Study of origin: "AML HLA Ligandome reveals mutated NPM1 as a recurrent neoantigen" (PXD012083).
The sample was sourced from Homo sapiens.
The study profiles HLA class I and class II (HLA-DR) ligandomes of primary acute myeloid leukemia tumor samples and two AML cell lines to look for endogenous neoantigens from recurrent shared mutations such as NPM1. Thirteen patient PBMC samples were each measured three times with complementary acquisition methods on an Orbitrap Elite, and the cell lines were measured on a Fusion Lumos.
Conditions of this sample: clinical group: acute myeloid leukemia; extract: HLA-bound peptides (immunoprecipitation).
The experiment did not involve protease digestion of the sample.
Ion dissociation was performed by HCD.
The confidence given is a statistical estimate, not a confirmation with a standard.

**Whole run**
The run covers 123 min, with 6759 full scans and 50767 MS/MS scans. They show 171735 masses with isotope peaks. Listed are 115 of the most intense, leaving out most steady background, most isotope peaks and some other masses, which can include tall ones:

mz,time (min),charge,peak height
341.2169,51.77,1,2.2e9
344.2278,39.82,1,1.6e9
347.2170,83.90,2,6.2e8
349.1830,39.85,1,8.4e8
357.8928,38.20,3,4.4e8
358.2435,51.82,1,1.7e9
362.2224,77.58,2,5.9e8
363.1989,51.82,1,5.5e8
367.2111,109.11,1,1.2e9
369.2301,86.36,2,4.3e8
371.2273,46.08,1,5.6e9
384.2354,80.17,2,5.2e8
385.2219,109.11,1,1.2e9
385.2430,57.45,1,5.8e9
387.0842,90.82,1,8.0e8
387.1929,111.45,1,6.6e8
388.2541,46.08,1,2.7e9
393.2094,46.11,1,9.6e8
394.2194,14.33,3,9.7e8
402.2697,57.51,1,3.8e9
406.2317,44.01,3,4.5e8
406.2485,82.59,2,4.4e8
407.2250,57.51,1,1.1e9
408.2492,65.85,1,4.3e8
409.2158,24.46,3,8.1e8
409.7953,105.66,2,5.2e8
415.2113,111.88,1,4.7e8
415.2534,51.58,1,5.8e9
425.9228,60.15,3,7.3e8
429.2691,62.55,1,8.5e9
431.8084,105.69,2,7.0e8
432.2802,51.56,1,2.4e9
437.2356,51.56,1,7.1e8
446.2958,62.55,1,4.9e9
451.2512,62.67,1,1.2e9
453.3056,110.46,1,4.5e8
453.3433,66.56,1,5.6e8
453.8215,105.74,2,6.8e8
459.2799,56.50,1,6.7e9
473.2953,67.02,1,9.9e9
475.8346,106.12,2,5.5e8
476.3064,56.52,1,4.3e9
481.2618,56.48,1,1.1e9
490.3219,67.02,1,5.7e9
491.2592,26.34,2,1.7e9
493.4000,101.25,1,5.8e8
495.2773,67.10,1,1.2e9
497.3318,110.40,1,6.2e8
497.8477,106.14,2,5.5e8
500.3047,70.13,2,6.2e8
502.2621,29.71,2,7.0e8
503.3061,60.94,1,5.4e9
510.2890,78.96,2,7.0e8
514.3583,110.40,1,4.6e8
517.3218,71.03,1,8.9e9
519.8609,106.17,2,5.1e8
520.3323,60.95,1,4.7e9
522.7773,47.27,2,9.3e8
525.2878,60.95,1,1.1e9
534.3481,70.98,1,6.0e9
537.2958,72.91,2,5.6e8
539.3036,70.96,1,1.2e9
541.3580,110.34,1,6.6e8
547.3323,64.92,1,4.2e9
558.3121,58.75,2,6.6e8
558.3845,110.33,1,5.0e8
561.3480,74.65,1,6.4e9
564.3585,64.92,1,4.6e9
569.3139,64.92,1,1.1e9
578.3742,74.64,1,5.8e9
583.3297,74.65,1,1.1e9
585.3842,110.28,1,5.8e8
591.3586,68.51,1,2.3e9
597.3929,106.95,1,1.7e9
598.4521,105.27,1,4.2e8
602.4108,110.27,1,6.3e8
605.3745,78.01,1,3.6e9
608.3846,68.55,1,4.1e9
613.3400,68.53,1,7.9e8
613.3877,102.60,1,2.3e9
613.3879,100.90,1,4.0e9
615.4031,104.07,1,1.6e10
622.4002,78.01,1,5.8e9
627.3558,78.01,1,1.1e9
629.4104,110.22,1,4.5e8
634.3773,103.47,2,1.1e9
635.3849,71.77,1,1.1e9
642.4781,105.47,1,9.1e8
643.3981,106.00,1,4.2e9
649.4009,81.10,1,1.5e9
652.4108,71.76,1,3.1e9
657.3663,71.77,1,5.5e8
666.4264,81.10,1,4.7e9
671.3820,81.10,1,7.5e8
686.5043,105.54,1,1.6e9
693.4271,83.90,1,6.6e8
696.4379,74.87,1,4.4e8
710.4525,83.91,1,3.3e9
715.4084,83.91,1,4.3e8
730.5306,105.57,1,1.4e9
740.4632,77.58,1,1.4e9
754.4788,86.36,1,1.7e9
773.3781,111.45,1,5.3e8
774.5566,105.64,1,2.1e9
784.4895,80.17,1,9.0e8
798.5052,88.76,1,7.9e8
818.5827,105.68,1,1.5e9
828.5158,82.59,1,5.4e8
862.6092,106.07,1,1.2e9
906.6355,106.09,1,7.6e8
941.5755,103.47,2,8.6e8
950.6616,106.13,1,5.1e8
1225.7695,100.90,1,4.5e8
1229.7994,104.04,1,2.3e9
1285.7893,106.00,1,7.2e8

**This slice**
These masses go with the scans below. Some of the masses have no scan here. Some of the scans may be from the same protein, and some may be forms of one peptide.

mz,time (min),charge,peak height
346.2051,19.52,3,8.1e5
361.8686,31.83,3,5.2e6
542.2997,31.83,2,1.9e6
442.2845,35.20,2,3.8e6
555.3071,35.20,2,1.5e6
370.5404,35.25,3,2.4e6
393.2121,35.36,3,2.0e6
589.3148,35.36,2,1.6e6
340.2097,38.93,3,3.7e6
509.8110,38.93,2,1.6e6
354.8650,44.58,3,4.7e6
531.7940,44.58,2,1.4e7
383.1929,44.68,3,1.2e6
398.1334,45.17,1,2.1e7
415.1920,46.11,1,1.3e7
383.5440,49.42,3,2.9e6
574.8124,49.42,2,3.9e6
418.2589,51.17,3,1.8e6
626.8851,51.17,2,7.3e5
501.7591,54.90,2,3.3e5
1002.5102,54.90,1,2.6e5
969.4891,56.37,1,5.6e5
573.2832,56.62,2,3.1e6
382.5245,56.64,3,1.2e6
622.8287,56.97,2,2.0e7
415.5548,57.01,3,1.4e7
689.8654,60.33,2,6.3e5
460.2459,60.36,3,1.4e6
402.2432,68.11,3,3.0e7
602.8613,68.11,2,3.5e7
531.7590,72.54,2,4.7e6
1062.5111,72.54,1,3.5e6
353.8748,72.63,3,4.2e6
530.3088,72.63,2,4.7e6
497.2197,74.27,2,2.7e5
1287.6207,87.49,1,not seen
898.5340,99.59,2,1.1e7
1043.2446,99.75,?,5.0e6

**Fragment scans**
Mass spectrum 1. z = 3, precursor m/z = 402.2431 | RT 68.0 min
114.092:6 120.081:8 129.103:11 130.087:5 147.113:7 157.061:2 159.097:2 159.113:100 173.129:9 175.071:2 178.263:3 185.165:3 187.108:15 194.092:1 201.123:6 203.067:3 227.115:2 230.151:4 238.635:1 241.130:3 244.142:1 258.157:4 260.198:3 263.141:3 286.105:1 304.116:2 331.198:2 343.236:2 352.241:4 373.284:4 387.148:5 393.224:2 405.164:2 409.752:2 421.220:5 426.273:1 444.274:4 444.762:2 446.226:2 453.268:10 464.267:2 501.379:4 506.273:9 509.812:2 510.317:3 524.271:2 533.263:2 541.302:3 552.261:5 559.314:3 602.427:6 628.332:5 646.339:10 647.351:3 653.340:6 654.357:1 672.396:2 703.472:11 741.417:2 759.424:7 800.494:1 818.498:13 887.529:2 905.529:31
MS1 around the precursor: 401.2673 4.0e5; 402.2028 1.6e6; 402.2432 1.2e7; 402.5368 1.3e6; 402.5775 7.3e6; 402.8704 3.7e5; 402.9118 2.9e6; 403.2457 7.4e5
Peptide: SVISDTTKLLK
Estimated confidence: 0.99
Labelled peaks: {"129.103": "y_1-H2O", "130.087": "y_1-NH3", "147.113": "y_1", "159.113": "a_2", "173.129": "internal-IS-CO", "175.071": "internal-SD-CO", "187.108": "b_2", "201.123": "internal-IS", "203.067": "internal-SD", "230.151": "internal-TK", "260.198": "y_2", "286.105": "internal-SDT-H2O", "304.116": "internal-SDT", "331.198": "internal-TTK", "343.236": "y_6-H2O++", "352.241": "y_6++", "373.284": "y_3", "405.164": "internal-SDTT", "409.752": "y_7++", "444.762": "y_8-NH3++", "446.226": "internal-DTTK", "453.268": "y_8++", "464.267": "b_9-H2O++", "501.379": "y_4", "509.812": "y_9++", "602.427": "y_5", "703.472": "y_6", "800.494": "y_7-H2O", "818.498": "y_7", "887.529": "y_8-H2O", "905.529": "y_8"}

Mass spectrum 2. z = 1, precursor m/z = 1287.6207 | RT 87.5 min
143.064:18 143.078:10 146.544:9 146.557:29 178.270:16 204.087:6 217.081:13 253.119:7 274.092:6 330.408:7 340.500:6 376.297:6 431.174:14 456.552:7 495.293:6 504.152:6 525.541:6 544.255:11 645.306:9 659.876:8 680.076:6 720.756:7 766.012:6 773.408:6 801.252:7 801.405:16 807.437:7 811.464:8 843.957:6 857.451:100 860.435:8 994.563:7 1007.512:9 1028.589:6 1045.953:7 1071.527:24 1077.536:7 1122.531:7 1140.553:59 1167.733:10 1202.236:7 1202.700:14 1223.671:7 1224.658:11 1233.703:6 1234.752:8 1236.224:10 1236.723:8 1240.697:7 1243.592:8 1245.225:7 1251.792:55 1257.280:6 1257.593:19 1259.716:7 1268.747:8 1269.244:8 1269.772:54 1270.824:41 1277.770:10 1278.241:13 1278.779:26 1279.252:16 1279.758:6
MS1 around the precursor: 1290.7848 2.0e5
Peptide: SEVDLTRSFSF
Estimated confidence: 0.99
Labelled peaks: {"217.081": "b_2", "253.119": "y_2", "431.174": "b_4", "544.255": "b_5", "645.306": "b_6", "773.408": "a_7", "801.405": "b_7", "857.451": "y_7", "1071.527": "y_9", "1122.531": "b_10"}

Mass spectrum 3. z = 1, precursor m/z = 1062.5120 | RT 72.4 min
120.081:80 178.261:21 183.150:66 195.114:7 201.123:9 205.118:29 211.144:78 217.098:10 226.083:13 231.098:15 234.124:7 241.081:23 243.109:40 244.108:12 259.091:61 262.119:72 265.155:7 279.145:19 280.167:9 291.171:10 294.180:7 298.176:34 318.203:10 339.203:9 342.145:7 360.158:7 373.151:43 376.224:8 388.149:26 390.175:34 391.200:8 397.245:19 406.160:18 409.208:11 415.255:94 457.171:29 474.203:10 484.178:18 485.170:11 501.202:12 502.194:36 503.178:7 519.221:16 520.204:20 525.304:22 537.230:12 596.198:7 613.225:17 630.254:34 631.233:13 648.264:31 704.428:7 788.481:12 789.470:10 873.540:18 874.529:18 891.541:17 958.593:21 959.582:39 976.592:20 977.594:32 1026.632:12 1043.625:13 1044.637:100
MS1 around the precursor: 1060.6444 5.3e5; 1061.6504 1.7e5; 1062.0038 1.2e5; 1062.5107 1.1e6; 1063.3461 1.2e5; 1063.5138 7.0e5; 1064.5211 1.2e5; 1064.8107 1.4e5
Peptide: EEFNQPLSV
Estimated confidence: 0.99
Labelled peaks: {"120.081": "immonium F", "205.118": "y_2", "231.098": "a_2", "259.091": "b_2", "280.167": "internal-PLS-H2O", "298.176": "internal-PLS", "318.203": "y_3", "339.203": "internal-QPL", "390.175": "internal-FNQ", "397.245": "y_4-H2O", "406.160": "b_3", "415.255": "y_4", "502.194": "b_4-H2O", "503.178": "b_4-NH3", "519.221": "internal-EFNQ", "520.204": "b_4", "525.304": "y_5-H2O", "630.254": "b_5-H2O", "631.233": "b_5-NH3", "648.264": "b_5"}

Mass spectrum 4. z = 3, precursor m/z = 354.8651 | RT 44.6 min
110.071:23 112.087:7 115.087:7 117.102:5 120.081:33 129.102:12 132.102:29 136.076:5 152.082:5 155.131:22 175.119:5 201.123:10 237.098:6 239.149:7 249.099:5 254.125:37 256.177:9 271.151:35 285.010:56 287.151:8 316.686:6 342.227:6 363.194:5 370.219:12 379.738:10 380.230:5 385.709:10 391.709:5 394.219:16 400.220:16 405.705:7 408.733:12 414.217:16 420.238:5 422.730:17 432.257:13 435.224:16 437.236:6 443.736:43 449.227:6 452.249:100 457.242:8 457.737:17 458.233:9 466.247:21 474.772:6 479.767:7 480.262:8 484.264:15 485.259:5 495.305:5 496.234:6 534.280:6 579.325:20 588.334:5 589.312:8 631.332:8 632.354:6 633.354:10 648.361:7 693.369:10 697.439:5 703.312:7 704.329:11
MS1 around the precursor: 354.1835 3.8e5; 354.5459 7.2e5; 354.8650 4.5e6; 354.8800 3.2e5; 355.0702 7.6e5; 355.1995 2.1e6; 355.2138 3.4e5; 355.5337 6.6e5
Peptide: NRVNFRGSL
Estimated confidence: 0.99
Labelled peaks: {"112.087": "immonium R-NH3", "120.081": "immonium F", "132.102": "y_1", "201.123": "y_2-H2O", "254.125": "b_2-NH3", "271.151": "b_2", "342.227": "a_3", "370.219": "b_3", "385.709": "b_6-NH3++", "394.219": "b_6++", "414.217": "b_7-NH3++", "422.730": "b_7++", "432.257": "y_4", "457.242": "b_8-H2O++", "457.737": "b_8-NH3++", "466.247": "b_8++", "474.772": "y_8++", "484.264": "b_4", "579.325": "y_5", "631.332": "b_5", "693.369": "y_6"}

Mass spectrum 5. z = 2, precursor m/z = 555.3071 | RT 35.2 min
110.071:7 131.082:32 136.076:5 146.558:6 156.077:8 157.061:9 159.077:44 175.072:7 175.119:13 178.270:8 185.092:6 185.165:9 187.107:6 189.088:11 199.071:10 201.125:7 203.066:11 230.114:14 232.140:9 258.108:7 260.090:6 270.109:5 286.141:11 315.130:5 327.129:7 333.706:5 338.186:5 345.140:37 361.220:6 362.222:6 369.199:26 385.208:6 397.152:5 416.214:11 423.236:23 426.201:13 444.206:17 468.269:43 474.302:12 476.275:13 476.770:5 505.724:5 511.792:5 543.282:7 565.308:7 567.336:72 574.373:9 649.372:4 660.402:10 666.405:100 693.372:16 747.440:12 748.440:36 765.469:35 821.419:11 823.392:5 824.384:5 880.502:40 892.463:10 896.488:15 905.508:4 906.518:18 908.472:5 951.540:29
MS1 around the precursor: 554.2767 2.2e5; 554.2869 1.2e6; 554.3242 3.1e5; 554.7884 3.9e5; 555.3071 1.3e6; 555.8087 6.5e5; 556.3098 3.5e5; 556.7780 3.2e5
Peptide: SAADVVVVHGR
Estimated confidence: 0.99
Labelled peaks: {"110.071": "immonium H", "131.082": "a_2", "159.077": "b_2", "175.119": "y_1", "230.114": "b_3", "232.140": "y_2", "258.108": "internal-AAD", "286.141": "internal-ADV", "327.129": "b_4-H2O", "333.706": "y_6++", "345.140": "b_4", "369.199": "y_3", "385.208": "internal-ADVV", "416.214": "a_5", "426.201": "b_5-H2O", "444.206": "b_5", "468.269": "y_4", "476.275": "y_9++", "511.792": "y_10++", "543.282": "b_6", "567.336": "y_5", "649.372": "y_6-NH3", "666.405": "y_6", "748.440": "y_7-NH3", "765.469": "y_7", "880.502": "y_8", "951.540": "y_9"}

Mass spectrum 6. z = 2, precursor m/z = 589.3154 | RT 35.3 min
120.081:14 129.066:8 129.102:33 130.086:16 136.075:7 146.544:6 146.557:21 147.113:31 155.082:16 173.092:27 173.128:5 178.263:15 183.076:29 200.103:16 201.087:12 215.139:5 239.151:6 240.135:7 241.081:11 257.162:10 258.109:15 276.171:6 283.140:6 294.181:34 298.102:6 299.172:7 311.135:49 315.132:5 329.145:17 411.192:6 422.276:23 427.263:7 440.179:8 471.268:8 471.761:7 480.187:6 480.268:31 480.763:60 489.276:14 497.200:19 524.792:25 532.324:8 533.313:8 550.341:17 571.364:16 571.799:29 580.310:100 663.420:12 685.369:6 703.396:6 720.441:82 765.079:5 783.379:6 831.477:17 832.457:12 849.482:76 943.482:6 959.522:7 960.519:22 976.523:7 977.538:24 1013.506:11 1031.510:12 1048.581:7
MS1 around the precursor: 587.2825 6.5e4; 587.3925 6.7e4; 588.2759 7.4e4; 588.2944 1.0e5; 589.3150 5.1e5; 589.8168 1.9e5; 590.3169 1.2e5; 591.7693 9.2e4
Peptide: EAQEGLQKFK
Estimated confidence: 0.99
Labelled peaks: {"120.081": "immonium F", "129.102": "y_1-H2O", "130.086": "y_1-NH3", "147.113": "y_1", "173.092": "a_2", "183.076": "b_2-H2O", "200.103": "internal-AQ", "201.087": "b_2", "257.162": "internal-QK", "258.109": "internal-QE", "276.171": "y_2-H2O", "294.181": "y_2", "299.172": "internal-GLQ", "311.135": "b_3-H2O", "315.132": "internal-QEG", "329.145": "b_3", "422.276": "y_3", "427.263": "internal-GLQK", "440.179": "b_4-H2O", "480.268": "y_8-H2O++", "480.763": "y_8-NH3++", "489.276": "y_8++", "497.200": "b_5-H2O", "524.792": "y_9++", "532.324": "y_4-H2O", "533.313": "y_4-NH3", "550.341": "y_4", "580.310": "prec-H2O++", "663.420": "y_5", "720.441": "y_6", "831.477": "y_7-H2O", "832.457": "y_7-NH3", "849.482": "y_7", "959.522": "y_8-H2O", "960.519": "y_8-NH3", "977.538": "y_8", "1013.506": "b_9-H2O", "1031.510": "b_9", "1048.581": "y_9"}

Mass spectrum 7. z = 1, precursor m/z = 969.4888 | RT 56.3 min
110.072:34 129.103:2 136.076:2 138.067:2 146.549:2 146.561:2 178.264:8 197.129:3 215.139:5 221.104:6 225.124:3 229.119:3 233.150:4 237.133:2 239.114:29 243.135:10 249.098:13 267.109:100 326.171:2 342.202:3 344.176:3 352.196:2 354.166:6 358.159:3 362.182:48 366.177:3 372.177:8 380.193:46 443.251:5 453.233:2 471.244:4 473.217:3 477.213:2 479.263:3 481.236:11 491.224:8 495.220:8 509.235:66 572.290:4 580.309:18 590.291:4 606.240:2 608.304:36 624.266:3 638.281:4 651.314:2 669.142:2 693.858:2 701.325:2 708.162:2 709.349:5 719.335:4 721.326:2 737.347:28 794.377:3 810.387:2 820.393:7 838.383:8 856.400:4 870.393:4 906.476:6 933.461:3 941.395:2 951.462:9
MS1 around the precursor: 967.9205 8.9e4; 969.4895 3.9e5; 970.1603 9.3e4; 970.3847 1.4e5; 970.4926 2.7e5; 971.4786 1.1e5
Peptide: HEIEVETI
Estimated confidence: 0.99
Labelled peaks: {"110.072": "immonium H", "215.139": "y_2-H2O", "225.124": "internal-EI-H2O", "229.119": "internal-EV", "233.150": "y_2", "239.114": "a_2", "243.135": "internal-EI", "267.109": "b_2", "342.202": "internal-IEV", "352.196": "a_3", "354.166": "internal-EIE-H2O", "358.159": "internal-EVE", "372.177": "internal-EIE", "380.193": "b_3", "443.251": "y_4-H2O", "471.244": "internal-EIEV", "491.224": "b_4-H2O", "509.235": "b_4", "572.290": "y_5-H2O", "580.309": "a_5", "608.304": "b_5", "709.349": "a_6", "719.335": "b_6-H2O", "737.347": "b_6"}

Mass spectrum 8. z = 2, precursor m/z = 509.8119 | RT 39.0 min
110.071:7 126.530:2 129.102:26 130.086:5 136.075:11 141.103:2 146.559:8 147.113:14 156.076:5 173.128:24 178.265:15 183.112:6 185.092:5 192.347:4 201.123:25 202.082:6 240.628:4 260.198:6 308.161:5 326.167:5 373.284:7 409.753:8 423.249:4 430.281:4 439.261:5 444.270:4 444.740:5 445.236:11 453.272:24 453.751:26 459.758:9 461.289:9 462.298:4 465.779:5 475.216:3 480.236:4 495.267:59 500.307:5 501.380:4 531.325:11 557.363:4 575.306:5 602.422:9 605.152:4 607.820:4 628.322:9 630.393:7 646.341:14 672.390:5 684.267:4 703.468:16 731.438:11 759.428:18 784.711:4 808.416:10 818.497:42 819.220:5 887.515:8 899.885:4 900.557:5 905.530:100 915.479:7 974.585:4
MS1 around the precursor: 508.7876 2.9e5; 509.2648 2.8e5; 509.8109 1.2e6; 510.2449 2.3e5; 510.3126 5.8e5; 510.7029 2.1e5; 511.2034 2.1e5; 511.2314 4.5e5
Relative to scan 1, the neutral mass is about 186.10 Da lighter. Shared peaks include that scan's y_3, y_4, y_5, y_6, y_7, y_7++, y_8 and y_8++.
Peptide: ISDTTKLLK
Estimated confidence: 0.99
Labelled peaks: {"129.102": "y_1-H2O", "130.086": "y_1-NH3", "147.113": "y_1", "173.128": "a_2", "183.112": "b_2-H2O", "201.123": "b_2", "260.198": "y_2", "373.284": "y_3", "409.753": "y_7++", "444.270": "y_8-H2O++", "453.272": "y_8++", "501.380": "y_4", "602.422": "y_5", "628.322": "b_6-H2O", "646.341": "b_6", "703.468": "y_6", "759.428": "b_7", "818.497": "y_7", "887.515": "y_8-H2O", "905.530": "y_8"}

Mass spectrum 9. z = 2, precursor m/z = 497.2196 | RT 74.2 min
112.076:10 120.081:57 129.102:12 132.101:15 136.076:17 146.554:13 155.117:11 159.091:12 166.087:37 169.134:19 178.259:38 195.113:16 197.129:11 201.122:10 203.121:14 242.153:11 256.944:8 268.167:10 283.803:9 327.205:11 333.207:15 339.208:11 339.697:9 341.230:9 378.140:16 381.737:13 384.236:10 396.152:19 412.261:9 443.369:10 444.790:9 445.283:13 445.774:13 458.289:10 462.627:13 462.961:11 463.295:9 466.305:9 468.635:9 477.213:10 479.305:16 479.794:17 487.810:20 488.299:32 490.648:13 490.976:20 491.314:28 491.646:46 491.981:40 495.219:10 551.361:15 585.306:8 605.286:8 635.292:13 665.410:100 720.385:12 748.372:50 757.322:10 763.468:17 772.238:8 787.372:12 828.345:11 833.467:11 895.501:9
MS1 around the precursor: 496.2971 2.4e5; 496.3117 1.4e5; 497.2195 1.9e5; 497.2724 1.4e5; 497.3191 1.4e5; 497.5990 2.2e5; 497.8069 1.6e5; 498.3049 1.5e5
Peptide: EEHVFDAF
Estimated confidence: 0.50
Labelled peaks: {"120.081": "immonium F", "166.087": "y_1", "378.140": "b_3-H2O", "396.152": "b_3", "477.213": "b_4-H2O", "495.219": "b_4", "757.322": "b_6", "828.345": "b_7"}

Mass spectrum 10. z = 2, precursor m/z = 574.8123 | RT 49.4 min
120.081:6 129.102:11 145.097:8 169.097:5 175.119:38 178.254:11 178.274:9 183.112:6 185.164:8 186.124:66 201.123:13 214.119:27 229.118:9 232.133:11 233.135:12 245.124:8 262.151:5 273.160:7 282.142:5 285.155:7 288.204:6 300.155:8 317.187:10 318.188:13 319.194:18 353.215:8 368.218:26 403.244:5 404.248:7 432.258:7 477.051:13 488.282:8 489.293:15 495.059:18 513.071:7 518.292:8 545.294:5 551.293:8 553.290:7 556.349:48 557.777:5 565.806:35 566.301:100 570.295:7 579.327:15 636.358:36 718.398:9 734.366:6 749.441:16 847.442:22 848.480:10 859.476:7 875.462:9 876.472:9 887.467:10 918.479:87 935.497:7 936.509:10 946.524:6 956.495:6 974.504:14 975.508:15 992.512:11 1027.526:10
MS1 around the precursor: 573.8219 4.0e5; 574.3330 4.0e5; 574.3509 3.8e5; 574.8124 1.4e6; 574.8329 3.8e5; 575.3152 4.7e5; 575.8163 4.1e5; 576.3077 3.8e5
Peptide: NVAERFGISR
Estimated confidence: 0.99
Labelled peaks: {"120.081": "immonium F", "175.119": "y_1", "183.112": "internal-IS-H2O", "186.124": "a_2", "201.123": "internal-IS", "214.119": "b_2", "245.124": "y_2-NH3", "262.151": "y_2", "285.155": "b_3", "300.155": "internal-VAE", "368.218": "y_6++", "432.258": "y_4", "565.806": "prec-H2O++", "566.301": "prec-NH3++", "570.295": "b_5", "579.327": "y_5", "718.398": "y_6-NH3", "847.442": "y_7-NH3", "859.476": "a_8", "887.467": "b_8", "918.479": "y_8-NH3", "935.497": "y_8", "956.495": "b_9-H2O", "974.504": "b_9", "975.508": "b_9 M+1"}

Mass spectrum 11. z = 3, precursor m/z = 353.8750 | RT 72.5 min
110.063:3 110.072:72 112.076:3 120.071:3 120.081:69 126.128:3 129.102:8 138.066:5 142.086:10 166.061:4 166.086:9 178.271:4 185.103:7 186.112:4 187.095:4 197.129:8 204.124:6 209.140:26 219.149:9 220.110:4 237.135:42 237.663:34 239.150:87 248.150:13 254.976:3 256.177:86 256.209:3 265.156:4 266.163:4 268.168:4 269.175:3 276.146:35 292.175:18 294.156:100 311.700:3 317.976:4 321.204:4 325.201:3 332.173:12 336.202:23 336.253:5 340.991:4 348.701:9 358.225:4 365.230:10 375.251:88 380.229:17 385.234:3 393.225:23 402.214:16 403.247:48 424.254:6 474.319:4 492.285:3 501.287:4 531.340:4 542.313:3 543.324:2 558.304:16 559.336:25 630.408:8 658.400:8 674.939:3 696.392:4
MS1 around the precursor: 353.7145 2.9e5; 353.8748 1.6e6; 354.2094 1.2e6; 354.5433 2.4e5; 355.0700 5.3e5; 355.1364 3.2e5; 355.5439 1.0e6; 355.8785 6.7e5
Peptide: VRFVGVHVF
Estimated confidence: 0.99
Labelled peaks: {"110.072": "immonium H", "120.081": "b_2-NH3++", "166.086": "y_1", "209.140": "internal-VH-CO", "237.135": "internal-VH", "239.150": "b_2-NH3", "256.177": "b_2", "265.156": "y_2", "294.156": "internal-GVH", "336.202": "internal-VHV", "375.251": "a_3", "385.234": "b_3-H2O", "393.225": "internal-VGVH", "402.214": "y_3", "403.247": "b_3", "501.287": "y_4", "531.340": "a_5", "542.313": "b_5-NH3", "558.304": "y_5", "559.336": "b_5", "630.408": "a_6", "658.400": "b_6"}

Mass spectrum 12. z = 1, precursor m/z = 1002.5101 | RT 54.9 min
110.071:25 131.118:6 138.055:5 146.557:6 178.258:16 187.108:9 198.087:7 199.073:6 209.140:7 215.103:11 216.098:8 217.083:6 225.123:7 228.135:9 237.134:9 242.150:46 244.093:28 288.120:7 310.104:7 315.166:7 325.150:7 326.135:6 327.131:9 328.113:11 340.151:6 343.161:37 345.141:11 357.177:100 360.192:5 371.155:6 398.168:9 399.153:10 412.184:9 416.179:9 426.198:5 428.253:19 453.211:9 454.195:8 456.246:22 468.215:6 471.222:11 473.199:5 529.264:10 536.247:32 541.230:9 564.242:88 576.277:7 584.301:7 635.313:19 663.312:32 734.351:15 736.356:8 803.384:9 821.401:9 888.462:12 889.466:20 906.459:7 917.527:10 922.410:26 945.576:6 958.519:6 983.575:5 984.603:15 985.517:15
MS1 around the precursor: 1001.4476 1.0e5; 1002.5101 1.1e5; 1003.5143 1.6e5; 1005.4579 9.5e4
Peptide: IQDVQSEAL
Estimated confidence: 0.85
Labelled peaks: {"242.150": "b_2", "288.120": "internal-SEA", "315.166": "internal-VQS", "327.131": "internal-QSE-H2O", "343.161": "internal-QDV", "345.141": "internal-QSE", "357.177": "b_3", "416.179": "internal-QSEA", "428.253": "a_4", "456.246": "b_4", "471.222": "internal-QDVQ", "529.264": "y_5-H2O", "584.301": "b_5"}

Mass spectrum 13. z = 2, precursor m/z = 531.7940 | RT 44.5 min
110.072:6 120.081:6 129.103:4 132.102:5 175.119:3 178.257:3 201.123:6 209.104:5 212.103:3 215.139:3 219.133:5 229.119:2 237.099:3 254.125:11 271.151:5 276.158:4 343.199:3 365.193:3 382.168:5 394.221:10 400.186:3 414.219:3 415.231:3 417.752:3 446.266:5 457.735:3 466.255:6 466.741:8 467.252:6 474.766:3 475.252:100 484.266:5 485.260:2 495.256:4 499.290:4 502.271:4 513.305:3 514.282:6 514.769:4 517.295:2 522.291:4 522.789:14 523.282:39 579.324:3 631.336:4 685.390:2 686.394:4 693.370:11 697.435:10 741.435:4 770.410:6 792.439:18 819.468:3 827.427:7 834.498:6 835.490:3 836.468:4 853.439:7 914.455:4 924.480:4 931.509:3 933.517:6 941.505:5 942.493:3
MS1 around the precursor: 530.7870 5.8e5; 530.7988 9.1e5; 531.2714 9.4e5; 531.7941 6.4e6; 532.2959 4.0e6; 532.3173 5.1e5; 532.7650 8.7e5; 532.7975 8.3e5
The same neutral mass as scan 4, at another charge and at about the same time. The peaks in common include scan 4's b_4, b_5, b_6++, b_8++, y_1, y_5, y_6 and y_8++.
Peptide: NRVNFRGSL
Estimated confidence: 0.99
Labelled peaks: {"120.081": "immonium F", "132.102": "y_1", "201.123": "y_2-H2O", "219.133": "y_2", "254.125": "b_2-NH3", "271.151": "b_2", "276.158": "y_3", "394.221": "b_6++", "414.219": "b_7-NH3++", "415.231": "y_4-NH3", "457.735": "b_8-NH3++", "466.255": "b_8++", "474.766": "y_8++", "484.266": "b_4", "522.789": "prec-H2O++", "523.282": "prec-NH3++", "579.324": "y_5", "631.336": "b_5", "693.370": "y_6", "770.410": "b_6-NH3", "792.439": "y_7", "827.427": "b_7-NH3", "914.455": "b_8-NH3", "931.509": "y_8-NH3"}

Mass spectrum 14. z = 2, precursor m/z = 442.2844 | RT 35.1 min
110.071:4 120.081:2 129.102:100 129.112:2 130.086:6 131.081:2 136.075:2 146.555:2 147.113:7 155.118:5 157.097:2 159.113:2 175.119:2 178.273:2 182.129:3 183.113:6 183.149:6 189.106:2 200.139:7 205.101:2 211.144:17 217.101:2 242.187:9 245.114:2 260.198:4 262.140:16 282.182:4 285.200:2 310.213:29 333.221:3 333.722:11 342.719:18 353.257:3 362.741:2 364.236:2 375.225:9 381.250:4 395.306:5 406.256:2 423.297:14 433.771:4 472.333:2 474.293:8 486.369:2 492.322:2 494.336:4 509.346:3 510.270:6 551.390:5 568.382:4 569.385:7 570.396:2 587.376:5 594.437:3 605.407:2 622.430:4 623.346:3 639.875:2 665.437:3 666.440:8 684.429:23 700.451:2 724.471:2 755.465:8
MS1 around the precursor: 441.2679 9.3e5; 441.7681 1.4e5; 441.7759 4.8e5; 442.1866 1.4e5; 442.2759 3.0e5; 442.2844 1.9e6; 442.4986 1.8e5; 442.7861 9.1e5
Peptide: KAPLVLKD
Estimated confidence: 0.99
Labelled peaks: {"182.129": "b_2-H2O", "183.113": "b_2-NH3", "200.139": "b_2", "245.114": "y_2-NH3", "262.140": "y_2", "282.182": "internal-APL", "310.213": "internal-PLV", "342.719": "y_6++", "375.225": "y_3", "381.250": "internal-APLV", "423.297": "internal-PLVL", "433.771": "prec-NH3++", "474.293": "y_4", "492.322": "b_5-NH3", "509.346": "b_5", "551.390": "internal-PLVLK", "587.376": "y_5", "594.437": "a_6", "605.407": "b_6-NH3", "622.430": "b_6", "684.429": "y_6", "755.465": "y_7"}

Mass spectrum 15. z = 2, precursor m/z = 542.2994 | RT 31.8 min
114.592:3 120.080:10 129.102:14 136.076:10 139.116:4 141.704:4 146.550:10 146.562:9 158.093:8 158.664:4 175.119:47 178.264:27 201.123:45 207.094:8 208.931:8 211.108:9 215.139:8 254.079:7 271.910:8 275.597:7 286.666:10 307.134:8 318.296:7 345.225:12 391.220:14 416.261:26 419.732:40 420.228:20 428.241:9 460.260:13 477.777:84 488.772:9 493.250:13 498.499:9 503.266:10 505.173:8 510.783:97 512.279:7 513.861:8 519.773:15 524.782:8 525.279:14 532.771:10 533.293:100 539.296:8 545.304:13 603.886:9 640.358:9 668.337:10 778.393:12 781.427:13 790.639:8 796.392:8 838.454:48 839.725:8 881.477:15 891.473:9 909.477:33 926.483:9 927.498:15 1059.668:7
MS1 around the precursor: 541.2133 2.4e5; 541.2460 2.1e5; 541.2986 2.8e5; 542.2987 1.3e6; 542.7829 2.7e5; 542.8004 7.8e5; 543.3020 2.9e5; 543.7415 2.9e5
Peptide: EVGPREAGLR
Estimated confidence: 0.99
Labelled peaks: {"158.093": "y_1-NH3", "175.119": "y_1", "201.123": "a_2", "211.108": "b_2-H2O", "345.225": "y_3", "391.220": "y_7-NH3++", "416.261": "y_4", "419.732": "y_8-NH3++", "428.241": "y_8++", "477.777": "y_9++", "533.293": "prec-H2O++", "539.296": "b_5", "545.304": "y_5", "668.337": "b_6", "781.427": "y_7-NH3", "796.392": "b_8", "838.454": "y_8-NH3", "891.473": "b_9-H2O", "909.477": "b_9"}

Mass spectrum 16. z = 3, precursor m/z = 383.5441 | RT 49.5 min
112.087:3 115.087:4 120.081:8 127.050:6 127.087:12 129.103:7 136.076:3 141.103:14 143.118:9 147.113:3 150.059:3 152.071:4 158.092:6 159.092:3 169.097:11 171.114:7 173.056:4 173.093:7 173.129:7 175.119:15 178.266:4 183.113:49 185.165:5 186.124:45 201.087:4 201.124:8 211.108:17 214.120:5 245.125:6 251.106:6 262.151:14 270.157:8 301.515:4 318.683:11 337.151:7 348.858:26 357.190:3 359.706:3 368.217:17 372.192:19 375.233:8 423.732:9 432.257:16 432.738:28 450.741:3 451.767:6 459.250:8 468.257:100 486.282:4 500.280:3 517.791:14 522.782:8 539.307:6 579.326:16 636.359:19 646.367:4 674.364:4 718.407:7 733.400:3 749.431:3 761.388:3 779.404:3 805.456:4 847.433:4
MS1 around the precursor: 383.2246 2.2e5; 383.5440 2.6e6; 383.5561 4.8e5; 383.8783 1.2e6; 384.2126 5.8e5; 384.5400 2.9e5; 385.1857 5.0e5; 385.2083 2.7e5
Same neutral mass as scan 10, in a different charge state and at about the same time. Recurring here: that scan's b_2, y_1, y_2, y_4, y_5 and y_6++.
Peptide: NVAERFGISR
Estimated confidence: 0.99
Labelled peaks: {"112.087": "immonium R-NH3", "120.081": "immonium F", "143.118": "internal-VA-CO", "158.092": "y_1-NH3", "171.114": "internal-VA", "173.093": "internal-AE-CO", "173.129": "internal-IS-CO", "175.119": "y_1", "183.113": "internal-IS-H2O", "186.124": "a_2", "201.087": "internal-AE", "201.124": "internal-IS", "214.120": "b_2", "245.125": "y_2-NH3", "262.151": "y_2", "357.190": "internal-AER", "359.706": "y_6-NH3++", "368.217": "y_6++", "375.233": "y_3", "423.732": "y_7-H2O++", "432.257": "y_4", "432.738": "y_7++", "459.250": "y_8-H2O++", "468.257": "y_8++", "517.791": "y_9++", "579.326": "y_5", "718.407": "y_6-NH3"}

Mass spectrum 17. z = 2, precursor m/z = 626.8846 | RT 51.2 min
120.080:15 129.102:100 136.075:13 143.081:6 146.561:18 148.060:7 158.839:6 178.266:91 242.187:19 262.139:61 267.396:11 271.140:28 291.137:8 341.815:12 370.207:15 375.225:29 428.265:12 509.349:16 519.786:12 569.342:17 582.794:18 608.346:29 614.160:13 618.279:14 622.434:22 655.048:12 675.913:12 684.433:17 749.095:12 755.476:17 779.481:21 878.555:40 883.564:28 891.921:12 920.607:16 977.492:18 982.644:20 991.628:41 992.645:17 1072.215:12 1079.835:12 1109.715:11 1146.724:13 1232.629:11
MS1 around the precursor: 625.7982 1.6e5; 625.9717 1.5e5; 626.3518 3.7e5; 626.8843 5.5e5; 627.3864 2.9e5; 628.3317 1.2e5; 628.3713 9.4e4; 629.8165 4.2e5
Relative to scan 14, this peptide measures about 369.20 Da heavier. Shared peaks include scan 14's y_2, y_3, y_6 and y_7. Moved by the same mass: that scan's b_2 to 569.342 (b_6 here), b_5 to 878.555 (b_9 here), b_6 to 991.628 (b_10 here).
Peptide: AAQVKAPLVLKD
Estimated confidence: 0.99
Labelled peaks: {"143.081": "b_2", "262.139": "y_2", "271.140": "b_3", "370.207": "b_4", "375.225": "y_3", "569.342": "b_6", "684.433": "y_6", "755.476": "y_7", "779.481": "b_8", "878.555": "b_9", "883.564": "y_8", "982.644": "y_9", "991.628": "b_10"}

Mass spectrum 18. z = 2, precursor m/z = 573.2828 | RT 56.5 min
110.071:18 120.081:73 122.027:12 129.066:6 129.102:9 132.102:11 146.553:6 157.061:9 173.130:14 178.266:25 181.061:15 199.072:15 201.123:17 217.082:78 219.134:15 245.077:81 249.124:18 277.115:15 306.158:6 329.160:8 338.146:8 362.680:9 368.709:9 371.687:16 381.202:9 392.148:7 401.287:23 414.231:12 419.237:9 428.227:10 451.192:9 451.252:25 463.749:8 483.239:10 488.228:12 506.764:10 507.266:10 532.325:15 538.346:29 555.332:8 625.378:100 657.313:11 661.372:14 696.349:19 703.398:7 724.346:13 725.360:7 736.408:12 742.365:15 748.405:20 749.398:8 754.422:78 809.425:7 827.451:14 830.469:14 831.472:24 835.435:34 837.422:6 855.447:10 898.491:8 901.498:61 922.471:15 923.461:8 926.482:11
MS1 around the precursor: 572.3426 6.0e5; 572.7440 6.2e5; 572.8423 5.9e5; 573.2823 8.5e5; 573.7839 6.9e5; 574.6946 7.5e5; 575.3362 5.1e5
Peptide: DEFESHRIL
Estimated confidence: 0.99
Labelled peaks: {"110.071": "immonium H", "120.081": "immonium F", "132.102": "y_1", "217.082": "a_2", "245.077": "b_2", "368.709": "y_6-H2O++", "381.202": "internal-SHR", "392.148": "b_3", "401.287": "y_3", "451.192": "b_7++", "451.252": "y_7++", "506.764": "y_8-H2O++", "507.266": "y_8-H2O++ M+1", "538.346": "y_4", "625.378": "y_5", "736.408": "y_6-H2O", "754.422": "y_6", "901.498": "y_7"}

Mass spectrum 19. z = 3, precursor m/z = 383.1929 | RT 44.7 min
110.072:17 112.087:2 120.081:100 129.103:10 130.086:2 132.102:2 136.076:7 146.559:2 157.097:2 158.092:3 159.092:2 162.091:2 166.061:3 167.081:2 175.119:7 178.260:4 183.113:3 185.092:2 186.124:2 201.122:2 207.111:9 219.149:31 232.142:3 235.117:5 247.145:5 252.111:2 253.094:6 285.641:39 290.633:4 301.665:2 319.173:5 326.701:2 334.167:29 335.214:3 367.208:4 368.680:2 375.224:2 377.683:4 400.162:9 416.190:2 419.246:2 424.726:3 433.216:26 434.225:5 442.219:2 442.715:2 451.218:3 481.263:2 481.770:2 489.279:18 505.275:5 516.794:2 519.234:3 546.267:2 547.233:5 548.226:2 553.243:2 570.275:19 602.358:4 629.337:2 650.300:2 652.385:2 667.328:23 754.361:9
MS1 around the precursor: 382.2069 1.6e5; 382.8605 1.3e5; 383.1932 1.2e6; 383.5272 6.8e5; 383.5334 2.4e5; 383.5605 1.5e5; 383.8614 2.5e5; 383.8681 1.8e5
Peptide: FVFSPHNSGR
Estimated confidence: 0.99
Labelled peaks: {"110.072": "immonium H", "112.087": "immonium R-NH3", "120.081": "immonium F", "157.097": "internal-SP-CO", "158.092": "y_1-NH3", "167.081": "internal-SP-H2O", "175.119": "y_1", "185.092": "internal-SP", "219.149": "a_2", "232.142": "y_2", "247.145": "b_2", "252.111": "internal-HN", "285.641": "y_5++", "319.173": "y_3", "334.167": "y_6++", "368.680": "y_7-H2O++", "377.683": "y_7++", "416.190": "y_4-NH3", "433.216": "y_4", "451.218": "y_8++", "553.243": "y_5-NH3", "570.275": "y_5", "650.300": "y_6-NH3", "667.328": "y_6", "754.361": "y_7"}

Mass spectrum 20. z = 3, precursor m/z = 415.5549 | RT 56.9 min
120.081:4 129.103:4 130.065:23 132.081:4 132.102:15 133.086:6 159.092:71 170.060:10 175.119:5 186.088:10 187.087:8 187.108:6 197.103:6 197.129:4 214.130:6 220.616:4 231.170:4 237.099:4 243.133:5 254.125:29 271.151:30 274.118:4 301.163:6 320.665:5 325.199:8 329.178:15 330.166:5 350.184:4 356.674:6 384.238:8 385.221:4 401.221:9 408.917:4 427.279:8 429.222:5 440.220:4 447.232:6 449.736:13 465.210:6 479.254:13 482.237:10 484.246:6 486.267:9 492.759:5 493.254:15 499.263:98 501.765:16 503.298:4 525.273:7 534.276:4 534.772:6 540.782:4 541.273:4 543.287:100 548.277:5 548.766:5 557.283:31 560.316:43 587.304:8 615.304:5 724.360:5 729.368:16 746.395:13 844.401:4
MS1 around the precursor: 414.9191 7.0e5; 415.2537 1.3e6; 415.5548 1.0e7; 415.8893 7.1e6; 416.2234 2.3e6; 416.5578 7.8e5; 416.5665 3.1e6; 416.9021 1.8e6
Peptide: NRIDWGRSQL
Estimated confidence: 0.99
Labelled peaks: {"132.102": "y_1", "159.092": "immonium W", "214.130": "internal-GR", "243.133": "y_2-NH3", "254.125": "b_2-NH3", "271.151": "b_2", "301.163": "internal-GRS", "330.166": "y_3-NH3", "384.238": "b_3", "385.221": "internal-RID", "429.222": "internal-GRSQ", "449.736": "b_7++", "482.237": "b_4-NH3", "484.246": "b_8-H2O++", "486.267": "y_4-NH3", "493.254": "b_8++", "499.263": "b_4", "503.298": "y_4", "543.287": "y_5-NH3", "548.277": "b_9-H2O++", "548.766": "b_9-NH3++", "557.283": "b_9++", "560.316": "y_5", "724.360": "b_6-H2O", "729.368": "y_6-NH3", "746.395": "y_6", "844.401": "y_7-NH3"}

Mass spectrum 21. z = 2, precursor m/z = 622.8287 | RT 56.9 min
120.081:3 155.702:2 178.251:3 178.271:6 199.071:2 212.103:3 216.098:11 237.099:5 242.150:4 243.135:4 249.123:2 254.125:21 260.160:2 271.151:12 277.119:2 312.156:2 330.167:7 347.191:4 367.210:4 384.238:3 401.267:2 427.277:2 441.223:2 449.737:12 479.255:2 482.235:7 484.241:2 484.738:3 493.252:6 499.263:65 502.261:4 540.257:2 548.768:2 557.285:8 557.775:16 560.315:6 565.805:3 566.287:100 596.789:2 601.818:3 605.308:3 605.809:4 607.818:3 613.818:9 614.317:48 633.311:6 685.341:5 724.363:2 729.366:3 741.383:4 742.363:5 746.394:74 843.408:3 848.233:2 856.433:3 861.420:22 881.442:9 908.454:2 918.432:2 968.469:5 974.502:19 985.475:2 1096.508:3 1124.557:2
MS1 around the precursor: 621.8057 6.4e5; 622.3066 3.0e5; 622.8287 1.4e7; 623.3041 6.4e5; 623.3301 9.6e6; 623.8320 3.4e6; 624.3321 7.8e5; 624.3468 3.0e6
Same neutral mass as scan 20, in a different charge state and at about the same time. Shared peaks include that scan's b_2, b_3, b_4, b_7++, b_8++, b_9++, y_5 and y_6.
Peptide: NRIDWGRSQL
Estimated confidence: 0.99
Labelled peaks: {"216.098": "internal-SQ", "242.150": "y_2-H2O", "243.135": "y_2-NH3", "254.125": "b_2-NH3", "260.160": "y_2", "271.151": "b_2", "330.167": "y_3-NH3", "347.191": "y_3", "367.210": "b_3-NH3", "384.238": "b_3", "441.223": "b_7-NH3++", "449.737": "b_7++", "482.235": "b_4-NH3", "484.241": "b_8-H2O++", "484.738": "b_8-NH3++", "493.252": "b_8++", "499.263": "b_4", "548.768": "b_9-NH3++", "557.285": "b_9++", "560.315": "y_5", "565.805": "y_9++", "613.818": "prec-H2O++", "614.317": "prec-NH3++", "685.341": "b_5", "729.366": "y_6-NH3", "742.363": "b_6", "746.394": "y_6", "843.408": "y_7-H2O", "861.420": "y_7", "881.442": "b_7-NH3", "968.469": "b_8-NH3", "974.502": "y_8"}

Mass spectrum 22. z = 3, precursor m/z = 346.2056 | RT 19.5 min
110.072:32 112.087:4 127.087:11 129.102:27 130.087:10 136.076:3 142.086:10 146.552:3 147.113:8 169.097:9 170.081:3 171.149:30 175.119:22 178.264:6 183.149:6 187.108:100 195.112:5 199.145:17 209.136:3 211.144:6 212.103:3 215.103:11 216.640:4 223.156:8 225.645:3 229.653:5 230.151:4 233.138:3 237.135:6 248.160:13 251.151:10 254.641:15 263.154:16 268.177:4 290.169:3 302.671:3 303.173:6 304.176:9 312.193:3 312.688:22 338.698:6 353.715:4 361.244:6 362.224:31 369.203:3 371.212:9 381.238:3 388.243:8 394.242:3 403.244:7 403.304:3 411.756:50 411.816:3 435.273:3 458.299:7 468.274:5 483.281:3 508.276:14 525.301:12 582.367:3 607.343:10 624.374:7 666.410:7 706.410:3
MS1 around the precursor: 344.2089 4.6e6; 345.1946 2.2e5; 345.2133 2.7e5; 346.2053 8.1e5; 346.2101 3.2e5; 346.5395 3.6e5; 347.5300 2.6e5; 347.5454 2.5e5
Peptide: DVVVVHGRR
Estimated confidence: 0.99
Labelled peaks: {"110.072": "immonium H", "112.087": "immonium R-NH3", "171.149": "internal-VV-CO", "175.119": "y_1", "187.108": "a_2", "199.145": "internal-VV", "215.103": "b_2", "237.135": "internal-VH", "254.641": "y_4-NH3++", "263.154": "y_4++", "304.176": "y_5-NH3++", "312.688": "y_5++", "362.224": "y_6++", "371.212": "y_3-NH3", "388.243": "y_3", "403.244": "y_7-NH3++", "411.756": "y_7++", "435.273": "internal-VVVH", "508.276": "y_4-NH3", "525.301": "y_4", "607.343": "y_5-NH3", "624.374": "y_5", "706.410": "y_6-NH3"}

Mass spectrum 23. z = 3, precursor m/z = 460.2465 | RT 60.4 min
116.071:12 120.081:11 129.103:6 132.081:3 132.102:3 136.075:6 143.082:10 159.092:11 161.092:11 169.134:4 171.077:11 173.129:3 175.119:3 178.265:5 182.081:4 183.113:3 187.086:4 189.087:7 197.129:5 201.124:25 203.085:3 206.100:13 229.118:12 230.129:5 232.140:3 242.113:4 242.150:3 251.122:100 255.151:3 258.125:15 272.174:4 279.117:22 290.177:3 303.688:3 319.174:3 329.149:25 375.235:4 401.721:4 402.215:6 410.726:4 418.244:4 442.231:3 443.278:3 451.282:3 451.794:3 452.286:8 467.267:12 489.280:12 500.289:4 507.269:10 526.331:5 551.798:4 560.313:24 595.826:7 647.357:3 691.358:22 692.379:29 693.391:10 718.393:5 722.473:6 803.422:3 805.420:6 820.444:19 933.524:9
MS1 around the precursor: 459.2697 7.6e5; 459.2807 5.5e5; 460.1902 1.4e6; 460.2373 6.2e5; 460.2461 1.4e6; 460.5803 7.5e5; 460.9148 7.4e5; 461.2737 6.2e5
Peptide: STAWLQGKFQGR
Estimated confidence: 0.99
Labelled peaks: {"120.081": "immonium F", "159.092": "immonium W", "161.092": "a_2", "171.077": "b_2-H2O", "175.119": "y_1", "189.087": "b_2", "232.140": "y_2", "242.113": "b_3-H2O", "402.215": "y_7-NH3++", "410.726": "y_7++", "467.267": "y_8++", "507.269": "y_4", "551.798": "y_9-NH3++", "560.313": "y_9++", "595.826": "y_10++", "692.379": "y_6", "803.422": "y_7-NH3", "820.444": "y_7", "933.524": "y_8"}

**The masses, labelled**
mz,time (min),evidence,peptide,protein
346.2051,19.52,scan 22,DVVVVHGRR,ACAA1
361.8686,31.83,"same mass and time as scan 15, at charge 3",EVGPREAGLR,VMA22
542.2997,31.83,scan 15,EVGPREAGLR,VMA22
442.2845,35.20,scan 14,KAPLVLKD,PARK7
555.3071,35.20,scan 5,SAADVVVVHGR,ACAA1
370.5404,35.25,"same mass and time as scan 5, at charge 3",SAADVVVVHGR,ACAA1
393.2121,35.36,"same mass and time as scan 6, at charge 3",EAQEGLQKFK,VMA22
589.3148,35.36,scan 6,EAQEGLQKFK,VMA22
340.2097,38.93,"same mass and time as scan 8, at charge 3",ISDTTKLLK,PLPPR3
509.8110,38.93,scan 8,ISDTTKLLK,PLPPR3
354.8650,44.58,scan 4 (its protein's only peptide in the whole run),NRVNFRGSL,GTF2A2 (rests on one peptide)
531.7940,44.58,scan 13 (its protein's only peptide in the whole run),NRVNFRGSL,GTF2A2 (rests on one peptide)
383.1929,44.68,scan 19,FVFSPHNSGR,STIL
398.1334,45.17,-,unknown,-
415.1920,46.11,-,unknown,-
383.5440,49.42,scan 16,NVAERFGISR,ACAA1
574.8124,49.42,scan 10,NVAERFGISR,ACAA1
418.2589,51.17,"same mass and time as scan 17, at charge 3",AAQVKAPLVLKD,PARK7
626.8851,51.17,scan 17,AAQVKAPLVLKD,PARK7
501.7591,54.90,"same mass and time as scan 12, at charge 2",IQDVQSEAL,STIL
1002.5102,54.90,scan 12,IQDVQSEAL,STIL
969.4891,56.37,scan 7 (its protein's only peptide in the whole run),HEIEVETI,YY1 (rests on one peptide)
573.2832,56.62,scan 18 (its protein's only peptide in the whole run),DEFESHRIL,AP4M1 (rests on one peptide)
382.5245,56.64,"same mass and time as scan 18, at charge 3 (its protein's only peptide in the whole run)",DEFESHRIL,AP4M1 (rests on one peptide)
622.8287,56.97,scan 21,NRIDWGRSQL,VMA22
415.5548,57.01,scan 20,NRIDWGRSQL,VMA22
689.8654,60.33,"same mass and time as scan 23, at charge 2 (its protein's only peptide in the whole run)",STAWLQGKFQGR,NEIL2 (rests on one peptide)
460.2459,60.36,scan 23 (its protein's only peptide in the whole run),STAWLQGKFQGR,NEIL2 (rests on one peptide)
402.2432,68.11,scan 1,SVISDTTKLLK,PLPPR3
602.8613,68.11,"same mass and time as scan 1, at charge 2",SVISDTTKLLK,PLPPR3
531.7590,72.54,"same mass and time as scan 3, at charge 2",EEFNQPLSV,STIL
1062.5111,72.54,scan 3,EEFNQPLSV,STIL
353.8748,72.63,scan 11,VRFVGVHVF,PLPPR3 (or a close relative)
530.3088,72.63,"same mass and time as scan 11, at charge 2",VRFVGVHVF,PLPPR3 (or a close relative)
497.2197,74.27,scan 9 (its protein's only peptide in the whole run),EEHVFDAF (uncertain),"ZFP41, if the peptide is right (rests on one peptide)"
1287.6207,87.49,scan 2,SEVDLTRSFSF,GMPR2
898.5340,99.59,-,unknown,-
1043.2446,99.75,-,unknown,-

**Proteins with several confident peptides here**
- Scans 1, 8 and 11: 3 peptides of Phospholipid phosphatase-related protein type 3 (PLPPR3, Q6T4P5). These scans cover residues 131-139 and 224-234 of its 718 residues. 1 of the peptides could also come from a close relative.
- Scans 3, 12 and 19: 3 peptides of SCL-interrupting locus protein (STIL, Q15468). These scans cover residues 574-583, 629-637 and 862-870 of its 1287 residues.
- Scans 5, 10, 16 and 22: 3 peptides of 3-ketoacyl-CoA thiolase, peroxisomal (ACAA1, P09110). These scans cover residues 34-45 and 187-196 of its 424 residues.
- Scans 6, 15, 20 and 21: 3 peptides of Vacuolar ATPase assembly protein VMA22 (VMA22, Q96NT0). These scans cover residues 73-82, 93-102 and 156-165 of its 180 residues.
- Scans 14 and 17: 2 peptides of Parkinson disease protein 7 (PARK7, Q99497). These scans cover residues 178-189 of its 189 residues.